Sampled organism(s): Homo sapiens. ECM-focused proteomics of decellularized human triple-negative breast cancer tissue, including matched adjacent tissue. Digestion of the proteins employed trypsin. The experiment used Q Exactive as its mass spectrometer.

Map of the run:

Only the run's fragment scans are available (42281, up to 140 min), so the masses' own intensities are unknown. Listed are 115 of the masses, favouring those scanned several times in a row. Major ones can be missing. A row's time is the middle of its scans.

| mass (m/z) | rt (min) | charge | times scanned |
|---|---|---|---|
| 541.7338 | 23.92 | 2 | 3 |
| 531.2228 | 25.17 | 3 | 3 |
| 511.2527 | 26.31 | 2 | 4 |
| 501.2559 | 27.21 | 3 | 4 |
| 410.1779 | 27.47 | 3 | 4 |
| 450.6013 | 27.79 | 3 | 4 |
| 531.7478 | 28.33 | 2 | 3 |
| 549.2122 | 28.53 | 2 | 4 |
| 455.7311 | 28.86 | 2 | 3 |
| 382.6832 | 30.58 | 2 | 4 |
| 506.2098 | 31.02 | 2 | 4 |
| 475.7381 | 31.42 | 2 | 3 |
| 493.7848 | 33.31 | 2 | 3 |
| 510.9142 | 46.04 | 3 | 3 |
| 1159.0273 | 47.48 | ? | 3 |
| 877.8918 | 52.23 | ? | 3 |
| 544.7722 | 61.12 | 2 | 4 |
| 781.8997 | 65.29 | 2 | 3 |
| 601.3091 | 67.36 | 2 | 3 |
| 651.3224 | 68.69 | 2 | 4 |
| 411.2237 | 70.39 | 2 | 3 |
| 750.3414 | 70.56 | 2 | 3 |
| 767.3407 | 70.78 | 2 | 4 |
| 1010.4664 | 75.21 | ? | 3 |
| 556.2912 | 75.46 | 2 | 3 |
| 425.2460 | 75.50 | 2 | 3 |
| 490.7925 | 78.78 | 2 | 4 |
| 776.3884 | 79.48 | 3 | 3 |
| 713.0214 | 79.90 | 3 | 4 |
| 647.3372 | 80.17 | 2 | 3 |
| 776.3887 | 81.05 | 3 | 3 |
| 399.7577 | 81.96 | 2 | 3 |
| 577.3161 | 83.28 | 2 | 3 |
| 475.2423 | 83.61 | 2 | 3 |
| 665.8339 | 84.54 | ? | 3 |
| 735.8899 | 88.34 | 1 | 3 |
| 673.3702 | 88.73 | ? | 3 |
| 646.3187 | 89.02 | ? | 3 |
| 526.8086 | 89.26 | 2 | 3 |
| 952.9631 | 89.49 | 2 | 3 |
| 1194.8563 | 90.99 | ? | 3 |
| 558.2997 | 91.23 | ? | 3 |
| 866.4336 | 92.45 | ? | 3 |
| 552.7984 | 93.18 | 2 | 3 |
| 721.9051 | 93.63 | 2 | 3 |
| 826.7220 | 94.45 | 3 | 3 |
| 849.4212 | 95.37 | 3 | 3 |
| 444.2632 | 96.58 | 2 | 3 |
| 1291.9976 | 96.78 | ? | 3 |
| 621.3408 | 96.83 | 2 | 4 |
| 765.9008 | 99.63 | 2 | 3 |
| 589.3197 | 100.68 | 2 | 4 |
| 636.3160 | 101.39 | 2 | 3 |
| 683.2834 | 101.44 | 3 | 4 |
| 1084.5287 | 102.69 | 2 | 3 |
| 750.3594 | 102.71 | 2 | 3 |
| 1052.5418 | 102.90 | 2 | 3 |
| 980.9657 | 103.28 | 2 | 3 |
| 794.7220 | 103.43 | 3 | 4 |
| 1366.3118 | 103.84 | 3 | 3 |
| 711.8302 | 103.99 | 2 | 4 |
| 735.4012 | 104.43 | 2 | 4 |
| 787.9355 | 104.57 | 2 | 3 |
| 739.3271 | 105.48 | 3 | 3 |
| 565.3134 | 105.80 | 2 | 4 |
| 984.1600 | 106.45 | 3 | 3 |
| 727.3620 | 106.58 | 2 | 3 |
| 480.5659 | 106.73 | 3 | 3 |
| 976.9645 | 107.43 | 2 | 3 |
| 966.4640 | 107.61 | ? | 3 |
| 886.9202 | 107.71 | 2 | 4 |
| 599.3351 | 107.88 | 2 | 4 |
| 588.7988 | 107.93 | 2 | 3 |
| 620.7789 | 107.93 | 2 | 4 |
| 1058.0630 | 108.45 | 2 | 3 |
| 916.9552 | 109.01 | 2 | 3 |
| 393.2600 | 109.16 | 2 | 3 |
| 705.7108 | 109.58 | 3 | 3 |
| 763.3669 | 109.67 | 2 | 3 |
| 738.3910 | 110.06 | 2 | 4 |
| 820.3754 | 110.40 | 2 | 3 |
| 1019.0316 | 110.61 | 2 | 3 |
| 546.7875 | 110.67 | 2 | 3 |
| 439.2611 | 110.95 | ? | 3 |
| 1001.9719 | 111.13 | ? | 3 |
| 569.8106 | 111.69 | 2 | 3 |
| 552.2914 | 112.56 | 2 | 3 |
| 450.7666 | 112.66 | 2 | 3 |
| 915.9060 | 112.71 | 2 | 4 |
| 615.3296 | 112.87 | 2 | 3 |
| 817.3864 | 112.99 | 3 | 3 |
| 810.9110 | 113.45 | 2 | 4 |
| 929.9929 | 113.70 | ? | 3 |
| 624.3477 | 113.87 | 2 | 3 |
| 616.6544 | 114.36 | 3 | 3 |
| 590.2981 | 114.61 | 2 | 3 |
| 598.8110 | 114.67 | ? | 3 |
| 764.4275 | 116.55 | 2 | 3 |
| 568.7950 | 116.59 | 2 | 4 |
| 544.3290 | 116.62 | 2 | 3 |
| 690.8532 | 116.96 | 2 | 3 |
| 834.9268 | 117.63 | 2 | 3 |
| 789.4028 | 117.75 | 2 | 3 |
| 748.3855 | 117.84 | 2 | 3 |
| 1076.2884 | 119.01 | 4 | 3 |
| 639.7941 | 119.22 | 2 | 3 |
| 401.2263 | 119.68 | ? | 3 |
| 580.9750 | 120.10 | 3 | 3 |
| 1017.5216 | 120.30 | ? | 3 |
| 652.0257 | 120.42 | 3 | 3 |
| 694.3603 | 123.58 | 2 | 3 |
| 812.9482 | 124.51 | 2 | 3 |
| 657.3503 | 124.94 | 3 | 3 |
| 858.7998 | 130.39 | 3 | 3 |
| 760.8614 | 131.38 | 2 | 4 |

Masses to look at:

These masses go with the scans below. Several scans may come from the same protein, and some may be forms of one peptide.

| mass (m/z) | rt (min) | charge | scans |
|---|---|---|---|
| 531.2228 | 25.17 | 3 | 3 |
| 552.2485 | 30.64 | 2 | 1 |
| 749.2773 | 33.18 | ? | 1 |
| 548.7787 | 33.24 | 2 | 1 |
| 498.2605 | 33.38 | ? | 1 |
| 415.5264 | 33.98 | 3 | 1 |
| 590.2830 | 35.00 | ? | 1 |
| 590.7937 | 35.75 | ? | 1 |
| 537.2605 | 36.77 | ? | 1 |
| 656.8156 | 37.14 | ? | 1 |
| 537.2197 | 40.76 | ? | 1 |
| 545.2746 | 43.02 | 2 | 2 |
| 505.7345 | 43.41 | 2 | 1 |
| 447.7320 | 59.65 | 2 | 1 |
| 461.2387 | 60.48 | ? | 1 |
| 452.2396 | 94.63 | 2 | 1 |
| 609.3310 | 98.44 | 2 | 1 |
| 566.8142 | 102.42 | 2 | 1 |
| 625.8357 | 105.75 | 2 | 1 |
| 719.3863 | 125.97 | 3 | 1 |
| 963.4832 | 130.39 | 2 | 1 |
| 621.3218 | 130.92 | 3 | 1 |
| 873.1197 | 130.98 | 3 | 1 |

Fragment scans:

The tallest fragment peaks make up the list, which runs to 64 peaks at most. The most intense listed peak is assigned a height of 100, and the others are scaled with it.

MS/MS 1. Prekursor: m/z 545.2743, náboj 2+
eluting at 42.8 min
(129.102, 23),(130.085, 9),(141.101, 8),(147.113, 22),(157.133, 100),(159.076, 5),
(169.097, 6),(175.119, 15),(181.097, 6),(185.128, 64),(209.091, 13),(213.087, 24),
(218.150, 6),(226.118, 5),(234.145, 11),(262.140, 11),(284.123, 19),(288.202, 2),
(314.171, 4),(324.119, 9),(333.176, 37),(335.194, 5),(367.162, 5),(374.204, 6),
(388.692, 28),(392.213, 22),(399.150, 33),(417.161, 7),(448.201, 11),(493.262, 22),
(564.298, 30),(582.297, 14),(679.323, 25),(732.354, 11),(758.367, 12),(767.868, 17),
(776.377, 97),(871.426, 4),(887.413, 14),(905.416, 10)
Marked peaks:
147.113: y1+
234.145: y2+
335.194: y3+
392.213: y4+
493.262: y5+
564.298: y6+
679.323: y7+
776.377: y8+
388.692: y8++
905.416: y9+
185.128: b2+
314.171: b3+
129.102: y1-H2O+
130.085: y1-NH3+
374.204: y4-H2O+
758.367: y8-H2O+
887.413: y9-H2O+
157.133: a2+
159.076: int TG
213.087: int PD
284.123: int PDA
Best match: ALEPDATGTSK [confident]
From: Protein SON (SON, P18583)

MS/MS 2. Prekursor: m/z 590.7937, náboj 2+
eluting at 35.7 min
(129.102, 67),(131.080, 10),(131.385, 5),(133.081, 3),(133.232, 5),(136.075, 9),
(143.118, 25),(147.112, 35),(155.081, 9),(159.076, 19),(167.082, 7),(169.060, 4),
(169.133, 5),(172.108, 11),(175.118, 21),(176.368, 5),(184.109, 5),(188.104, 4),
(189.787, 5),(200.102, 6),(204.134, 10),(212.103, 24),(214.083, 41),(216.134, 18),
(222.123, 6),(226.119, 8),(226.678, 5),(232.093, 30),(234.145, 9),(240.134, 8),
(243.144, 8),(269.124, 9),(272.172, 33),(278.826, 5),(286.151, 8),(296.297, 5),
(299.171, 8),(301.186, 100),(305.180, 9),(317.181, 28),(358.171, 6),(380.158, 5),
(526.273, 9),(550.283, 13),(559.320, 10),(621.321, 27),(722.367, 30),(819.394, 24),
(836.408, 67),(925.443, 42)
Marked peaks:
147.112: y1+
234.145: y2+
305.180: y3+
550.283: y6+
621.321: y7+
722.367: y8+
836.408: y9+
232.093: b3+
129.102: y1-H2O+
216.134: y2-H2O+
214.083: b3-H2O+
Best match: SSGINTASSAASK [confident]
From: C-type lectin domain family 4 member A (CLEC4A, Q9UMR7)

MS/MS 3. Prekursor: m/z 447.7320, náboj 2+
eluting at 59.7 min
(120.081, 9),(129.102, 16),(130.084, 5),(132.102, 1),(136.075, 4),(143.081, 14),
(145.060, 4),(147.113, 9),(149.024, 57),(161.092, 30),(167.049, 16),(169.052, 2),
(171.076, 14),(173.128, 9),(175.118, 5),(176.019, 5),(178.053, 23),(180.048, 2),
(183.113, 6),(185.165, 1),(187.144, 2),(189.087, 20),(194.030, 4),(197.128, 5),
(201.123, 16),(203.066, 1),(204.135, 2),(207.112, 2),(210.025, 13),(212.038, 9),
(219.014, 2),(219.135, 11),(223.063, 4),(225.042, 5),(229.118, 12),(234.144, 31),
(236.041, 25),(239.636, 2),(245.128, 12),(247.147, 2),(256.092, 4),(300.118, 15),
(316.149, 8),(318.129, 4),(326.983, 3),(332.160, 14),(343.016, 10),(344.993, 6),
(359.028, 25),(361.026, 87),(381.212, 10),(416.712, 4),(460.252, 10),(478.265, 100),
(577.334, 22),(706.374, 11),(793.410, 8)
Marked peaks:
147.113: y1+
234.144: y2+
381.212: y3+
478.265: y4+
239.636: y4++
577.334: y5+
706.374: y6+
793.410: y7+
189.087: b2+
318.129: b3+
129.102: y1-H2O+
130.084: y1-NH3+
460.252: y4-H2O+
171.076: b2-H2O+
300.118: b3-H2O+
161.092: a2+
316.149: int SEV
332.160: int PFS
120.081: imm. F
Best match: TSEVPFSK [confident]
From: Large ribosomal subunit protein eL22 (RPL22, P35268)

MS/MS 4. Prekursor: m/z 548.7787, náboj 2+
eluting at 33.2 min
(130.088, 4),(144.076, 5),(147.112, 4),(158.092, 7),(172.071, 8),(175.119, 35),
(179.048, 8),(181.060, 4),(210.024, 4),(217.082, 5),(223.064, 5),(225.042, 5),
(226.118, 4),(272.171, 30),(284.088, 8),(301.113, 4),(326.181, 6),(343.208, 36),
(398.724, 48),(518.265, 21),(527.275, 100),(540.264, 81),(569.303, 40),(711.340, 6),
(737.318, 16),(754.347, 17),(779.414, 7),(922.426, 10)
Marked peaks:
175.119: y1+
343.208: y3+
569.303: y5+
398.724: y7++
172.071: b1+
301.113: b2+
754.347: b6+
158.092: y1-NH3+
326.181: y3-NH3+
779.414: y7-NH3+
284.088: b2-NH3+
737.318: b6-NH3+
144.076: a1+
540.264: precursor-NH3++
Best match: [+43.0058]-QEARPEPAR [fairly confident]
From: Double-stranded RNA-specific adenosine deaminase (ADAR, P55265)

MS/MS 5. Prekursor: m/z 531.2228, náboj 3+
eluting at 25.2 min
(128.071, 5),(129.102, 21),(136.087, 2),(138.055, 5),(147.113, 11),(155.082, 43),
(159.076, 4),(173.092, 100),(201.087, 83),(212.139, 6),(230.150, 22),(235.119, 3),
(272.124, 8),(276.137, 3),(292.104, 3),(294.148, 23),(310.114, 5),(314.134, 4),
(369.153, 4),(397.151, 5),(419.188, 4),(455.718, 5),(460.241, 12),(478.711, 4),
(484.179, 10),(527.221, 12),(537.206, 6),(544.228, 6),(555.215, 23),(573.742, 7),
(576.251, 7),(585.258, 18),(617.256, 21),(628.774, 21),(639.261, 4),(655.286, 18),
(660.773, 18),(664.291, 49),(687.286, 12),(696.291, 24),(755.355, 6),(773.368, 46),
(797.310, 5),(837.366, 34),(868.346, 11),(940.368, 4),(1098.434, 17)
Marked peaks:
147.113: y1+
294.148: y2+
639.261: y5+
837.366: y7+
419.188: y7++
573.742: y10++
617.256: y11++
660.773: y12++
696.291: y13++
201.087: b2+
272.124: b3+
129.102: y1-H2O+
230.150: y2-CH4SO+
276.137: y2-H2O+
460.241: y4-CH4SO+
773.368: y7-CH4SO+
478.711: y8-H2O++
585.258: y11-CH4SO++
628.774: y12-CH4SO++
664.291: y13-CH4SO++
687.286: y13-H2O++
173.092: a2+
159.076: int AS
235.119: int HP
310.114: int GDH
314.134: int PTD
544.228: int PTDTE
Best match: AEASSGDHPTDTEM[+15.9949]K [confident]
From: Peptidyl-prolyl cis-trans isomerase FKBP4 (FKBP4, Q02790)

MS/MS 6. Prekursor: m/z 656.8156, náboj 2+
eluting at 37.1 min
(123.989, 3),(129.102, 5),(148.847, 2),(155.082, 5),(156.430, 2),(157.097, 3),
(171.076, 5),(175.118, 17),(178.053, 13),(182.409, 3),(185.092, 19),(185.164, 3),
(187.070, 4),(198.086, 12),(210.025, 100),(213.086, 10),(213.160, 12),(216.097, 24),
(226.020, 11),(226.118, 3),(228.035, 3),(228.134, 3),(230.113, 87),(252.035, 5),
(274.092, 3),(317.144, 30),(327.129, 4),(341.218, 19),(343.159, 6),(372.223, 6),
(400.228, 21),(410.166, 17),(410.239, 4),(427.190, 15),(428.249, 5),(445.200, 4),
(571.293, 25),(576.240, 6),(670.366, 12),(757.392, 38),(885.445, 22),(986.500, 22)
Marked peaks:
175.118: y1+
400.228: y3+
571.293: y5+
670.366: y6+
757.392: y7+
885.445: y8+
986.500: y9+
213.086: b2+
327.129: b3+
410.166: b4-H2O+
185.092: a2+
317.144: int TQS
Best match: DPNTQSVGNPQR [confident]
From: GTPase Era, mitochondrial (ERAL1, O75616)

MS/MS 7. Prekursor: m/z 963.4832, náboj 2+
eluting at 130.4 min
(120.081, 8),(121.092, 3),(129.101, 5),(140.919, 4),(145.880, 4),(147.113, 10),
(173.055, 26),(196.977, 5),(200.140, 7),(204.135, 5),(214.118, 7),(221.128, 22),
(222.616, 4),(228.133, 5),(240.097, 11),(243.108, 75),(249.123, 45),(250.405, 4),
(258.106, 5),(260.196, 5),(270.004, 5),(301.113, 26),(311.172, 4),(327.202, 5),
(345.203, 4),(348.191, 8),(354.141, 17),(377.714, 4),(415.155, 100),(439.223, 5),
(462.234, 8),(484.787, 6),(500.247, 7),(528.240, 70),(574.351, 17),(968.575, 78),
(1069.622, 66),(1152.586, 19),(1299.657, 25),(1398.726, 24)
Marked peaks:
147.113: y1+
260.196: y2+
574.351: y5+
1152.586: y10+
1299.657: y11+
1398.726: y12+
173.055: b1+
301.113: b2+
415.155: b3+
528.240: b4+
129.101: y1-H2O+
500.247: a4+
200.140: int NI-CO
228.133: int NI
243.108: int QN
327.202: int NIV
120.081: imm. F
Best match: [+43.0058]-EQNIVFNAETYSNLIK [fairly confident]
From: Leucine-rich PPR motif-containing protein, mitochondrial (LRPPRC, P42704)

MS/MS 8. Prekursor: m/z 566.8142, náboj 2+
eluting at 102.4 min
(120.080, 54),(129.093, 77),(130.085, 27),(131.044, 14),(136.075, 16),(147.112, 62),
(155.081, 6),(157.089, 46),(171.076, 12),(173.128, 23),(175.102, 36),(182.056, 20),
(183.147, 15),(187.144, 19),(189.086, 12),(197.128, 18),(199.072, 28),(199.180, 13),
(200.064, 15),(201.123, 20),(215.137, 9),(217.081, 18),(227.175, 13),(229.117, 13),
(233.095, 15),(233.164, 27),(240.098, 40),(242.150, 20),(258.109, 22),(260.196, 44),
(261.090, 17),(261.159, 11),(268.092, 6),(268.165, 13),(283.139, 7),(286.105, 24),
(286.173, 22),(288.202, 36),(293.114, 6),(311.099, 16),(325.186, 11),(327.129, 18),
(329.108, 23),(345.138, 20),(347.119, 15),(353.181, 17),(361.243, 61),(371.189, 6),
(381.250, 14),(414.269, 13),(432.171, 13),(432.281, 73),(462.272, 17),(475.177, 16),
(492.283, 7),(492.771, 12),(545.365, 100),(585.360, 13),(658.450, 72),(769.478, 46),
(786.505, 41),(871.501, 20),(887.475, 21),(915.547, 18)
Marked peaks:
147.112: y1+
260.196: y2+
361.243: y3+
432.281: y4+
545.365: y5+
658.450: y6+
786.505: y7+
915.547: y8+
131.044: b1+
347.119: b3+
475.177: b4+
130.085: y1-NH3+
414.269: y4-H2O+
769.478: y7-NH3+
200.064: b2-H2O+
329.108: b3-H2O+
187.144: int TL-CO
189.086: int SE-CO
197.128: int TL-H2O
199.072: int SE-H2O
199.180: int IL-CO
215.137: int TL
217.081: int SE
227.175: int IL
240.098: int EQ-H2O
242.150: int QI
258.109: int EQ
268.165: int LAT-H2O
286.173: int LAT
327.129: int SEQ-H2O
345.138: int SEQ
353.181: int EQI-H2O
371.189: int EQI
Best match: [+43.0058]-SSEQILATLK [fairly confident]
From: Pre-mRNA-processing factor 19 (PRPF19, Q9UMS4)

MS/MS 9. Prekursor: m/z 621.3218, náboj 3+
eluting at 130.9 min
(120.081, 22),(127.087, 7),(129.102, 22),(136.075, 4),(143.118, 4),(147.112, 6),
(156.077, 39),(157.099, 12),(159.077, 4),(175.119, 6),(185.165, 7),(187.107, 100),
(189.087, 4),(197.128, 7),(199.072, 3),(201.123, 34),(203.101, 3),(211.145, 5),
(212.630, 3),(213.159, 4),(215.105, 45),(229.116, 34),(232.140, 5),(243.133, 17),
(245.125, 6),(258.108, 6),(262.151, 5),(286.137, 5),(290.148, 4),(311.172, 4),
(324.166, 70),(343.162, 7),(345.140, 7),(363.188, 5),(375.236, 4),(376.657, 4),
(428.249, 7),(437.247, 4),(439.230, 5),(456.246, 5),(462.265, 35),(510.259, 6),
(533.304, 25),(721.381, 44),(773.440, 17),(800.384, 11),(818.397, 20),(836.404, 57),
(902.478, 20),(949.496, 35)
Marked peaks:
175.119: y1+
262.151: y2+
375.236: y3+
462.265: y4+
533.304: y5+
721.381: y7+
836.404: y8+
949.496: y9+
215.105: b2+
286.137: b3+
343.162: b4+
456.246: b5+
800.384: b8+
245.125: y2-NH3+
818.397: y8-H2O+
187.107: a2+
428.249: a5+
159.077: int SA
189.087: int TS
201.123: int LS
243.133: int EL
258.108: int QE
345.140: int SQE
Best match: DVAGLSQELLN[+0.9840]TSASLSR [fairly confident]
From: Laminin subunit alpha-1 (LAMA1, P25391)

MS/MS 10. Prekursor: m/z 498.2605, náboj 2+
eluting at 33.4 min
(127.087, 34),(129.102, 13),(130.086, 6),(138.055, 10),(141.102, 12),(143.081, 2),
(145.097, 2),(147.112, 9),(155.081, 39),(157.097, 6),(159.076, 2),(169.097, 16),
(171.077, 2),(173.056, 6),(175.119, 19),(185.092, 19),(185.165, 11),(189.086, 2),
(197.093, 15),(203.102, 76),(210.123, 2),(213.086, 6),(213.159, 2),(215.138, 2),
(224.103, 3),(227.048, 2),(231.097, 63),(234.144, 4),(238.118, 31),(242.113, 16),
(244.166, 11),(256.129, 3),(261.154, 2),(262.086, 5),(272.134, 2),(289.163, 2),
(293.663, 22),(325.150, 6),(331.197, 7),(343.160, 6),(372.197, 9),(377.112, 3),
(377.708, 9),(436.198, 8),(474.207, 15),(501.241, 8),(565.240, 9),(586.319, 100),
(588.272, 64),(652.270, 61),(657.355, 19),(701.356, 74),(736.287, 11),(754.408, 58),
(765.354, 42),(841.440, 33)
Marked peaks:
147.112: y1+
244.166: y2+
331.197: y3+
586.319: y6+
293.663: y6++
657.355: y7+
754.408: y8+
377.708: y8++
841.440: y9+
155.081: b2+
242.113: b3+
129.102: y1-H2O+
130.086: y1-NH3+
224.103: b3-H2O+
127.087: a2+
238.118: int SPA-H2O
256.129: int SPA
343.160: int PASS
Best match: GPSPAPASSPK [confident]
From: Splicing factor, arginine/serine-rich 19 (SCAF1, Q9H7N4)

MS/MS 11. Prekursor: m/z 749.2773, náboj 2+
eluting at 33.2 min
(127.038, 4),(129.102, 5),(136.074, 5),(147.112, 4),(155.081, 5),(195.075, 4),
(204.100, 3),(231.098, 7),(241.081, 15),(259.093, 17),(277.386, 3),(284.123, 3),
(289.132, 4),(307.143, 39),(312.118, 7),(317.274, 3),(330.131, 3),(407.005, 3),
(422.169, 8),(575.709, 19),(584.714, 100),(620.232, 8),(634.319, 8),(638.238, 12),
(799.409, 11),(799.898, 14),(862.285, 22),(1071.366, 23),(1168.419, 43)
Marked peaks:
147.112: y1+
307.143: y2+
422.169: y3+
638.238: y5+
1071.366: y9+
1168.419: y10+
584.714: y10++
620.232: y11++
259.093: b2+
330.131: b3+
129.102: y1-H2O+
289.132: y2-H2O+
575.709: y10-H2O++
241.081: b2-H2O+
312.118: b3-H2O+
231.098: a2+
155.081: int PG
Best match: EEAPGSC[+57.0215]ETDDC[+57.0215]K [confident]
From: NEDD4-binding protein 3 (N4BP3, O15049)

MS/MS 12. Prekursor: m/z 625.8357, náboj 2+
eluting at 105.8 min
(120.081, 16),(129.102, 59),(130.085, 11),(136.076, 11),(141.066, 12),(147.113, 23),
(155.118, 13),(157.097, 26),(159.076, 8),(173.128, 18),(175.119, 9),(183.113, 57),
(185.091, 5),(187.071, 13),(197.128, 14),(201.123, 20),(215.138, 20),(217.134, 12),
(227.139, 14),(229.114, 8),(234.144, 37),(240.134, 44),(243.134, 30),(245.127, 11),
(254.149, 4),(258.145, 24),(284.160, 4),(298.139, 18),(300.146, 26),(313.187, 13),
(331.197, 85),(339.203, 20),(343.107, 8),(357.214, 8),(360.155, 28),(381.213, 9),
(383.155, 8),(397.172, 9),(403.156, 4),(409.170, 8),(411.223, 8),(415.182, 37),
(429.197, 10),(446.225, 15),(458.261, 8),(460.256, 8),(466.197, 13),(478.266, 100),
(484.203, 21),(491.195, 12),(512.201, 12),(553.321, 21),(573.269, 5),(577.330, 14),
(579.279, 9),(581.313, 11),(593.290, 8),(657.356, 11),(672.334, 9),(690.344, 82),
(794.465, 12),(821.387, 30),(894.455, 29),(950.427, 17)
Compared with scan 3, the neutral mass is about 356.21 Da heavier. Shared peaks include scan 3's y1+, y2+, y3+, y4+ and y5+.
Marked peaks:
147.113: y1+
234.144: y2+
381.213: y3+
478.266: y4+
577.330: y5+
894.455: y8+
157.097: b1+
258.145: b2+
357.214: b3+
458.261: b4+
130.085: y1-NH3+
460.256: y4-H2O+
240.134: b2-H2O+
339.203: b3-H2O+
129.102: a1+
120.081: imm. F
Best match: [+43.0058]-ITVTSEVPFSK [fairly confident]
From: Large ribosomal subunit protein eL22 (RPL22, P35268)

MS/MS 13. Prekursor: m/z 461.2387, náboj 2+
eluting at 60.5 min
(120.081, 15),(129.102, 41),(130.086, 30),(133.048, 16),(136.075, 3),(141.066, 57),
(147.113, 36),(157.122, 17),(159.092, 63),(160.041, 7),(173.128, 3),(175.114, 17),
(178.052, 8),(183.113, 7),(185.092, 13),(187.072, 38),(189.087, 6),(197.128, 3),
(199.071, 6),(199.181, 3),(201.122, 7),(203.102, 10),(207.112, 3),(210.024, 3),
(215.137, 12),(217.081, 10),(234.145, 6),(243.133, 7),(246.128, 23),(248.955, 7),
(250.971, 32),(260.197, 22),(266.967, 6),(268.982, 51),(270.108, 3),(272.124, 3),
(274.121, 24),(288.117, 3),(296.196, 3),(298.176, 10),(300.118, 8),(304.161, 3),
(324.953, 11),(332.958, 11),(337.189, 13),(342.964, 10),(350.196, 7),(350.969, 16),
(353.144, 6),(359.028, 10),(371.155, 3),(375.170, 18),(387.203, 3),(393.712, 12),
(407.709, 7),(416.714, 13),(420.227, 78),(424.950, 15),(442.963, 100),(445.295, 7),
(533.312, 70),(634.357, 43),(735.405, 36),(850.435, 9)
Marked peaks:
147.113: y1+
260.197: y2+
420.227: y3+
533.312: y4+
634.357: y5+
735.405: y6+
850.435: y7+
187.072: b2+
288.117: b3+
129.102: y1-H2O+
130.086: y1-NH3+
416.714: y7-H2O++
270.108: b3-H2O+
371.155: b4-H2O+
375.170: int TIC[+57.0215]
387.203: int IC[+57.0215]L
Best match: ADTTIC[+57.0215]LK [confident]
From: Receptor-type tyrosine-protein phosphatase C (PTPRC, P08575)

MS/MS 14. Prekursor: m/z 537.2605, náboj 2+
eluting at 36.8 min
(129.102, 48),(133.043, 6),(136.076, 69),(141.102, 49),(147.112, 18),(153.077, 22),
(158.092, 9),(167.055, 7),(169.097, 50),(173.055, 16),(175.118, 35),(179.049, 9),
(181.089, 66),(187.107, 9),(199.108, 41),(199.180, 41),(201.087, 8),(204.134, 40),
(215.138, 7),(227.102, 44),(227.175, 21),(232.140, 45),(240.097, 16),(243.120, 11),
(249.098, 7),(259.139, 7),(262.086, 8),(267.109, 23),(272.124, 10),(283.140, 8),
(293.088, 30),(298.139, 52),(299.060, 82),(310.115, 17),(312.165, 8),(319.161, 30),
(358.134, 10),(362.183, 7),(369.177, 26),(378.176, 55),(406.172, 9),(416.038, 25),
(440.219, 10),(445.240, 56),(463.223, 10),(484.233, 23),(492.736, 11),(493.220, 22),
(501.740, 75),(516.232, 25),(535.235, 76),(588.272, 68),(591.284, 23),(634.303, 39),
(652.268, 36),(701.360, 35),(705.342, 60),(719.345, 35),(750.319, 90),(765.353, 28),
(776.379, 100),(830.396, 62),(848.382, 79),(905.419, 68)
Marked peaks:
147.112: y1+
204.134: y2+
319.161: y3+
535.235: y5+
634.303: y6+
705.342: y7+
776.379: y8+
905.419: y9+
501.740: y10++
169.097: b2+
298.139: b3+
369.177: b4+
129.102: y1-H2O+
187.107: y2-NH3+
492.736: y10-H2O++
141.102: a2+
272.124: int EAA
Best match: APEAAVSEDGK [confident]
From: Neuron navigator 1 (NAV1, Q8NEY1)

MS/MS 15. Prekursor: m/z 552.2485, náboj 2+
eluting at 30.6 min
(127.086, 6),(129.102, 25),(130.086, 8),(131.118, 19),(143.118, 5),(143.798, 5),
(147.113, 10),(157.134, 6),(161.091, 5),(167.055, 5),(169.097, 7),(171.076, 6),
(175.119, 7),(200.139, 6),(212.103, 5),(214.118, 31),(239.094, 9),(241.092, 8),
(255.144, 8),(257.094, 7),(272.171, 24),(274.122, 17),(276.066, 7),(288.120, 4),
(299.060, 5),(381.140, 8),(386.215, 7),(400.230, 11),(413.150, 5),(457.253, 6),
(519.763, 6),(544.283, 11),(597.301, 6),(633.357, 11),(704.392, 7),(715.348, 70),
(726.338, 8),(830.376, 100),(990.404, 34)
Marked peaks:
175.119: y1+
272.171: y2+
386.215: y3+
457.253: y4+
544.283: y5+
715.348: y7+
830.376: y8+
990.404: y9+
274.122: b2+
255.144: y2-NH3+
212.103: int NP
276.066: int C[+57.0215]D
Best match: IC[+57.0215]DGNSANPR [confident]
From: Laminin subunit alpha-1 (LAMA1, P25391)

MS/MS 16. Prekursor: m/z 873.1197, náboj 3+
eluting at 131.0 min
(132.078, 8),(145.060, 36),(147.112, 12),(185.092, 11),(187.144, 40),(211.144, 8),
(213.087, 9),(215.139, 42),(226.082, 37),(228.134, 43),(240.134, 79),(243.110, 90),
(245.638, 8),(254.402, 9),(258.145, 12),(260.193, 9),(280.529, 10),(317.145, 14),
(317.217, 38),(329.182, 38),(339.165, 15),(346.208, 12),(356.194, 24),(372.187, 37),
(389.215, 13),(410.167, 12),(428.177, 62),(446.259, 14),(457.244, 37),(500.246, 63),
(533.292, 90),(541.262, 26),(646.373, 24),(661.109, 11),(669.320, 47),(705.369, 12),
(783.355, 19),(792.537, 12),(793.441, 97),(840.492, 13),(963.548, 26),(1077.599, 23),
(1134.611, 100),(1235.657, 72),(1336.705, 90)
Marked peaks:
147.112: y1+
260.193: y2+
317.217: y3+
446.259: y4+
533.292: y5+
646.373: y6+
793.441: y7+
963.548: y9+
1077.599: y10+
1134.611: y11+
1235.657: y12+
1336.705: y13+
145.060: b1+
258.145: b2+
372.187: b3+
500.246: b4+
240.134: b2-H2O+
185.092: int PD-CO
187.144: int LT-CO
213.087: int PD
215.139: int LT
228.134: int LN
243.110: int NQ
329.182: int SQL
356.194: int LNQ
428.177: int QPDS
541.262: int PDSQL
669.320: int PDSQLQ
Best match: [+43.0058]-TLNQPDSQLQLTTGNGLFLSEGLK [fairly confident]
From: Alpha-1-antitrypsin (SERPINA1, P01009)

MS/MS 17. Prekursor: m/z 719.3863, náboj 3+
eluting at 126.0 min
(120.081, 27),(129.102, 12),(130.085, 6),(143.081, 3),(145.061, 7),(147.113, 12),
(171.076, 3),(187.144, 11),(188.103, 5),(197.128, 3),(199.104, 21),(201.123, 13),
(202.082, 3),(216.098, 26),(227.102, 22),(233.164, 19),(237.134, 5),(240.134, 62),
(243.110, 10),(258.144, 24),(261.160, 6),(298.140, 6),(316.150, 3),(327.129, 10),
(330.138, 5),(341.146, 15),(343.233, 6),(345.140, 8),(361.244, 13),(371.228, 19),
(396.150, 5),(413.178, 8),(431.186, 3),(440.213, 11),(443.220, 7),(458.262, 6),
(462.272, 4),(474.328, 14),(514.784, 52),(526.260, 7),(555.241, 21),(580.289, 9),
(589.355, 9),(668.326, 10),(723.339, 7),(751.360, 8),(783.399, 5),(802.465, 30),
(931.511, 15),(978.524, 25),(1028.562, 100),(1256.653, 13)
Marked peaks:
147.113: y1+
361.244: y3+
474.328: y4+
589.355: y5+
802.465: y7+
931.511: y8+
1028.562: y9+
514.784: y9++
145.061: b1+
258.144: b2+
371.228: b3+
458.262: b4+
129.102: y1-H2O+
130.085: y1-NH3+
240.134: b2-H2O+
783.399: b7-H2O+
343.233: a3+
201.123: int LS
202.082: int SN
227.102: int PE
243.110: int NQ
298.140: int TVD-H2O
316.150: int TVD
330.138: int SNQ
341.146: int PEN
431.186: int SNQT
440.213: int PENV
555.241: int PENVD
668.326: int PENVDI
Best match: [+43.0058]-TILSNQTVDIPENVDITLK [fairly confident]
From: Large ribosomal subunit protein uL6 (RPL9, P32969)

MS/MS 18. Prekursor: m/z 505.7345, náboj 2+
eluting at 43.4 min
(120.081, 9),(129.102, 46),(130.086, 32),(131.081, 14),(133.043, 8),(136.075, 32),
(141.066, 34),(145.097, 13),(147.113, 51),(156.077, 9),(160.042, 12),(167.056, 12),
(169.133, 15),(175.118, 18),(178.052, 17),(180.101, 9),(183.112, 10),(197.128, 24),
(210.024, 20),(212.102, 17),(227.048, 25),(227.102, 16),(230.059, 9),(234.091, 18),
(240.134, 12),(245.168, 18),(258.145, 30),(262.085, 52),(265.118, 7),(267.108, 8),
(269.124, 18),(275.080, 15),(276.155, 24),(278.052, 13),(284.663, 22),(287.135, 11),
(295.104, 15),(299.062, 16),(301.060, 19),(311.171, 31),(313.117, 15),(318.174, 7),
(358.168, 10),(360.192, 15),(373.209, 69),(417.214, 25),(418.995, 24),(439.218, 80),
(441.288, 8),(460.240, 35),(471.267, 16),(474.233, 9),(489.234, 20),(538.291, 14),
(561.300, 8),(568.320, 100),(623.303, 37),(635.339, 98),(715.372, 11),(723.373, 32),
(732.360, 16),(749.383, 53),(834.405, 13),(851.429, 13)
Marked peaks:
147.113: y1+
276.155: y2+
439.218: y3+
538.291: y4+
635.339: y5+
318.174: y5++
749.383: y6+
262.085: b2+
129.102: y1-H2O+
130.086: y1-NH3+
258.145: y2-H2O+
732.360: y6-NH3+
234.091: a2+
311.171: int NPV
360.192: int PVY
474.233: int NPVY
489.234: int PVYE
133.043: imm. C(cam)
136.075: imm. Y
Best match: TC[+57.0215]NPVYEK [confident]
From: Neurogenic locus notch homolog protein 3 (NOTCH3, Q9UM47)
Further peaks fit a co-eluting peptide: GTQVYSPEK [z=2] - b3+ 287.135, y3+ 373.209, y4+ 460.240, y5+ 623.303

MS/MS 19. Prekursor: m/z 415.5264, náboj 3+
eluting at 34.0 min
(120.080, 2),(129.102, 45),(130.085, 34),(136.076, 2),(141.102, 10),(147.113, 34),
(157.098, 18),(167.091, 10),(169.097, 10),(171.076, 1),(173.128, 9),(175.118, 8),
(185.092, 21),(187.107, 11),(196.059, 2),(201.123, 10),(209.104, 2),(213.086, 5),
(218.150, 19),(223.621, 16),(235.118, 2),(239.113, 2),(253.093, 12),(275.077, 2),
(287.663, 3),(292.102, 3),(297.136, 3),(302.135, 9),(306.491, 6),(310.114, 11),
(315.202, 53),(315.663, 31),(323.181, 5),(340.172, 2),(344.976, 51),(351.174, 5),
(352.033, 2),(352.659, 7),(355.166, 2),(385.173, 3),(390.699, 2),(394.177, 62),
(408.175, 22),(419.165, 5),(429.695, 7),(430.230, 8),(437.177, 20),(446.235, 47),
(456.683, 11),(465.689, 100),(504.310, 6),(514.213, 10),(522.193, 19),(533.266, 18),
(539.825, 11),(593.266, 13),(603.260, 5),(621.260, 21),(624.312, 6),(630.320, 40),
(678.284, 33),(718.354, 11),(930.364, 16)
Marked peaks:
147.113: y1+
218.150: y2+
315.202: y3+
430.230: y4+
624.312: y6+
390.699: y8++
306.491: y9+++
340.172: y10+++
522.193: b5+
621.260: b6+
678.284: b7+
408.175: b8++
930.364: b9+
465.689: b9++
514.213: b10++
129.102: y1-H2O+
130.085: y1-NH3+
201.123: y2-NH3+
456.683: b9-H2O++
593.266: a6+
141.102: int PA-CO
157.098: int GV
169.097: int PA
185.092: int DP-CO
213.086: int DP
239.113: int TH
253.093: int HD
310.114: int GHD
Best match: [-17.0265]-QDTHGVGHDPAK [confident]
From: G patch domain-containing protein 4 (GPATCH4, Q5T3I0)

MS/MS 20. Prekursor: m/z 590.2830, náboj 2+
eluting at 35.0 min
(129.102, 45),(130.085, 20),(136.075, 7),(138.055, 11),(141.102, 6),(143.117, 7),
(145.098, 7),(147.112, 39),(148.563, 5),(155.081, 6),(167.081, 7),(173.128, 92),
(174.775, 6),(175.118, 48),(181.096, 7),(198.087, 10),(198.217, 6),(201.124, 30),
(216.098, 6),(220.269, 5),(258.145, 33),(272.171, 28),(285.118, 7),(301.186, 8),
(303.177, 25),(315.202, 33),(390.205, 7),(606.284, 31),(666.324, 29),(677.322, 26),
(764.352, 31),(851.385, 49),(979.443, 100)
Marked peaks:
175.118: y1+
303.177: y2+
390.205: y3+
606.284: y5+
677.322: y6+
764.352: y7+
851.385: y8+
979.443: y10+
201.124: b2+
258.145: b3+
173.128: a2+
198.087: int SQ-H2O
216.098: int SQ
Best match: SIGASSASESQR [confident]
From: Zinc finger protein 816 (ZNF816, Q0VGE8)

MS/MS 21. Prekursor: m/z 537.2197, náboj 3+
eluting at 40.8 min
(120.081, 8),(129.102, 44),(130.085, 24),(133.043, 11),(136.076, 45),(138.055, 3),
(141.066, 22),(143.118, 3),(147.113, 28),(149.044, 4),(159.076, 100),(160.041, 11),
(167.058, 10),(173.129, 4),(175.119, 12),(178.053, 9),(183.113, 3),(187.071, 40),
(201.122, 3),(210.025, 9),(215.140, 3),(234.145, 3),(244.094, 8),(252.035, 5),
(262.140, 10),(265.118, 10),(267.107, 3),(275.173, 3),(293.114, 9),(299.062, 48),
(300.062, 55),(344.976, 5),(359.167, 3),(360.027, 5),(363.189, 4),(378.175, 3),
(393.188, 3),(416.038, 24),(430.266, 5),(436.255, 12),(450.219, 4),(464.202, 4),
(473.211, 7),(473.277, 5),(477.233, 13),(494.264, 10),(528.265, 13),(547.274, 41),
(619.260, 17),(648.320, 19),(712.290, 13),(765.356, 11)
Marked peaks:
147.113: y1+
262.140: y2+
363.189: y3+
450.219: y4+
547.274: y5+
648.320: y6+
393.188: y7++
473.211: y8++
619.260: y10++
712.290: y12++
187.071: b2+
244.094: b3+
129.102: y1-H2O+
130.085: y1-NH3+
464.202: y8-H2O++
159.076: a2+
265.118: int EY-CO
293.114: int EY
133.043: imm. C(cam)
136.076: imm. Y
Best match: DAGEYEC[+57.0215]HTPSTDK [confident]
From: Immunoglobulin superfamily member 3 (IGSF3, O75054)

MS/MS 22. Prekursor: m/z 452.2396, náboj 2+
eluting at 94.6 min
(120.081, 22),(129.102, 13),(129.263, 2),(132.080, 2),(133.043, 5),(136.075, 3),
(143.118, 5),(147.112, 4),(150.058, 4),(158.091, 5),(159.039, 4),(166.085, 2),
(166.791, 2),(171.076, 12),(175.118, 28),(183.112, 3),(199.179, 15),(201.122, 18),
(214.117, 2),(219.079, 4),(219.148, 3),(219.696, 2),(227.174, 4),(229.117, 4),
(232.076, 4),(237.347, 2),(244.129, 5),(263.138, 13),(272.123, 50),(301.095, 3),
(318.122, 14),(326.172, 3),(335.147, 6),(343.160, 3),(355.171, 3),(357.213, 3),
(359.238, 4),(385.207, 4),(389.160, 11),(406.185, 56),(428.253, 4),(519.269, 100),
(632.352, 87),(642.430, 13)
Marked peaks:
175.118: y1+
335.147: y2+
406.185: y3+
519.269: y4+
632.352: y5+
159.039: b1+
272.123: b2+
385.207: b3+
158.091: y1-NH3+
318.122: y2-NH3+
389.160: y3-NH3+
244.129: a2+
357.213: a3+
199.179: int IL-CO
227.174: int IL
232.076: int AC[+57.0215]
133.043: imm. C(cam)
Best match: [+43.0058]-DILIAC[+57.0215]R [fairly confident]
From: Leucine-rich PPR motif-containing protein, mitochondrial (LRPPRC, P42704)

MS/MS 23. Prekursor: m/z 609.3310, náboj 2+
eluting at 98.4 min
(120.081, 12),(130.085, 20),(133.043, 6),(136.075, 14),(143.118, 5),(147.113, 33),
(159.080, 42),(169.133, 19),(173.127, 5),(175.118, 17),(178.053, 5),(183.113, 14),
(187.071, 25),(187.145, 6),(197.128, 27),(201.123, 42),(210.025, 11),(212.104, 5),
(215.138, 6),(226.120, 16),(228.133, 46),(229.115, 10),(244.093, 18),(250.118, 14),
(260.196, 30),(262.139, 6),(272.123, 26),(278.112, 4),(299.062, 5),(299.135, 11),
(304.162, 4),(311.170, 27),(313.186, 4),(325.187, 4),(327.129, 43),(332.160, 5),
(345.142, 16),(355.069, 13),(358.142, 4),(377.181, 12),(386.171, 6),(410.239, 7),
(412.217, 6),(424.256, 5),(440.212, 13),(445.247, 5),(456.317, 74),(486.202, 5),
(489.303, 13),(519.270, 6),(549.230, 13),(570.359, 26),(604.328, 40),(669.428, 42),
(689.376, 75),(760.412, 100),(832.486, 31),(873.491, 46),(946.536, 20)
Marked peaks:
147.113: y1+
260.196: y2+
456.317: y4+
570.359: y5+
669.428: y6+
832.486: y7+
946.536: y8+
272.123: b2+
549.230: b4+
130.085: y1-NH3+
311.170: int VNP
377.181: int NYV
410.239: int VNPV
424.256: int NPVI
136.075: imm. Y
Best match: [+43.0058]-DINYVNPVIK [leaning]
From: Complement C5 (C5, P01031), if the peptide is right

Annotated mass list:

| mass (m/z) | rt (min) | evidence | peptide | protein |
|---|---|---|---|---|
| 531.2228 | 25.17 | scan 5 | AEASSGDHPTDTEM[+15.9949]K | FKBP4 |
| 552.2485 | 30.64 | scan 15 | IC[+57.0215]DGNSANPR | LAMA1 |
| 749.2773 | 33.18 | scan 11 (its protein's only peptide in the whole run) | EEAPGSC[+57.0215]ETDDC[+57.0215]K | N4BP3 (rests on one peptide) |
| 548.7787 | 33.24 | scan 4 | [+43.0058]-QEARPEPAR | ADAR |
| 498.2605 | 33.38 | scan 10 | GPSPAPASSPK | SCAF1 |
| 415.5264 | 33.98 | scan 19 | [-17.0265]-QDTHGVGHDPAK | GPATCH4 |
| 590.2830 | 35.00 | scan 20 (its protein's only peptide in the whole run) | SIGASSASESQR | ZNF816 (rests on one peptide) |
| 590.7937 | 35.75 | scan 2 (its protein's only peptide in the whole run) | SSGINTASSAASK | CLEC4A (rests on one peptide) |
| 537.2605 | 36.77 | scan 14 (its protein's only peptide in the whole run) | APEAAVSEDGK | NAV1 (rests on one peptide) |
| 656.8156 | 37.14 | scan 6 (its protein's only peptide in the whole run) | DPNTQSVGNPQR | ERAL1 (rests on one peptide) |
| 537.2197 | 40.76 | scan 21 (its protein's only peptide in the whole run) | DAGEYEC[+57.0215]HTPSTDK | IGSF3 (rests on one peptide) |
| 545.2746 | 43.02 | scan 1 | ALEPDATGTSK | SON |
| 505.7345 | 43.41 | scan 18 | TC[+57.0215]NPVYEK | NOTCH3 |
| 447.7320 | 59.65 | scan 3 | TSEVPFSK | RPL22 |
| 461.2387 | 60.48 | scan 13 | ADTTIC[+57.0215]LK | PTPRC |
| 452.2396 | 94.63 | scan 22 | [+43.0058]-DILIAC[+57.0215]R | LRPPRC |
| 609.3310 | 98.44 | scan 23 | [+43.0058]-DINYVNPVIK (uncertain) | C5, if the peptide is right |
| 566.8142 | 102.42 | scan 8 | [+43.0058]-SSEQILATLK | PRPF19 |
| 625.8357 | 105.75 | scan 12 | [+43.0058]-ITVTSEVPFSK | RPL22 |
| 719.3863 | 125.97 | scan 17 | [+43.0058]-TILSNQTVDIPENVDITLK | RPL9 |
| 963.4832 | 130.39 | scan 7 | [+43.0058]-EQNIVFNAETYSNLIK | LRPPRC |
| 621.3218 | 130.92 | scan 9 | DVAGLSQELLN[+0.9840]TSASLSR | LAMA1 |
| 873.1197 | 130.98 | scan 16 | [+43.0058]-TLNQPDSQLQLTTGNGLFLSEGLK | SERPINA1 |

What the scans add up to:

- Scans 3 and 12: 2 peptides of Large ribosomal subunit protein eL22 (RPL22, P35268). These scans cover residues 70-80 of its 128 residues.
- Scans 7 and 22: 2 peptides of Leucine-rich PPR motif-containing protein, mitochondrial (LRPPRC, P42704). These scans cover residues 1038-1044 and 1060-1075 of its 1394 residues.
- Scans 9 and 15: 2 peptides of Laminin subunit alpha-1 (LAMA1, P25391). These scans cover residues 68-77 and 2028-2045 of its 3075 residues.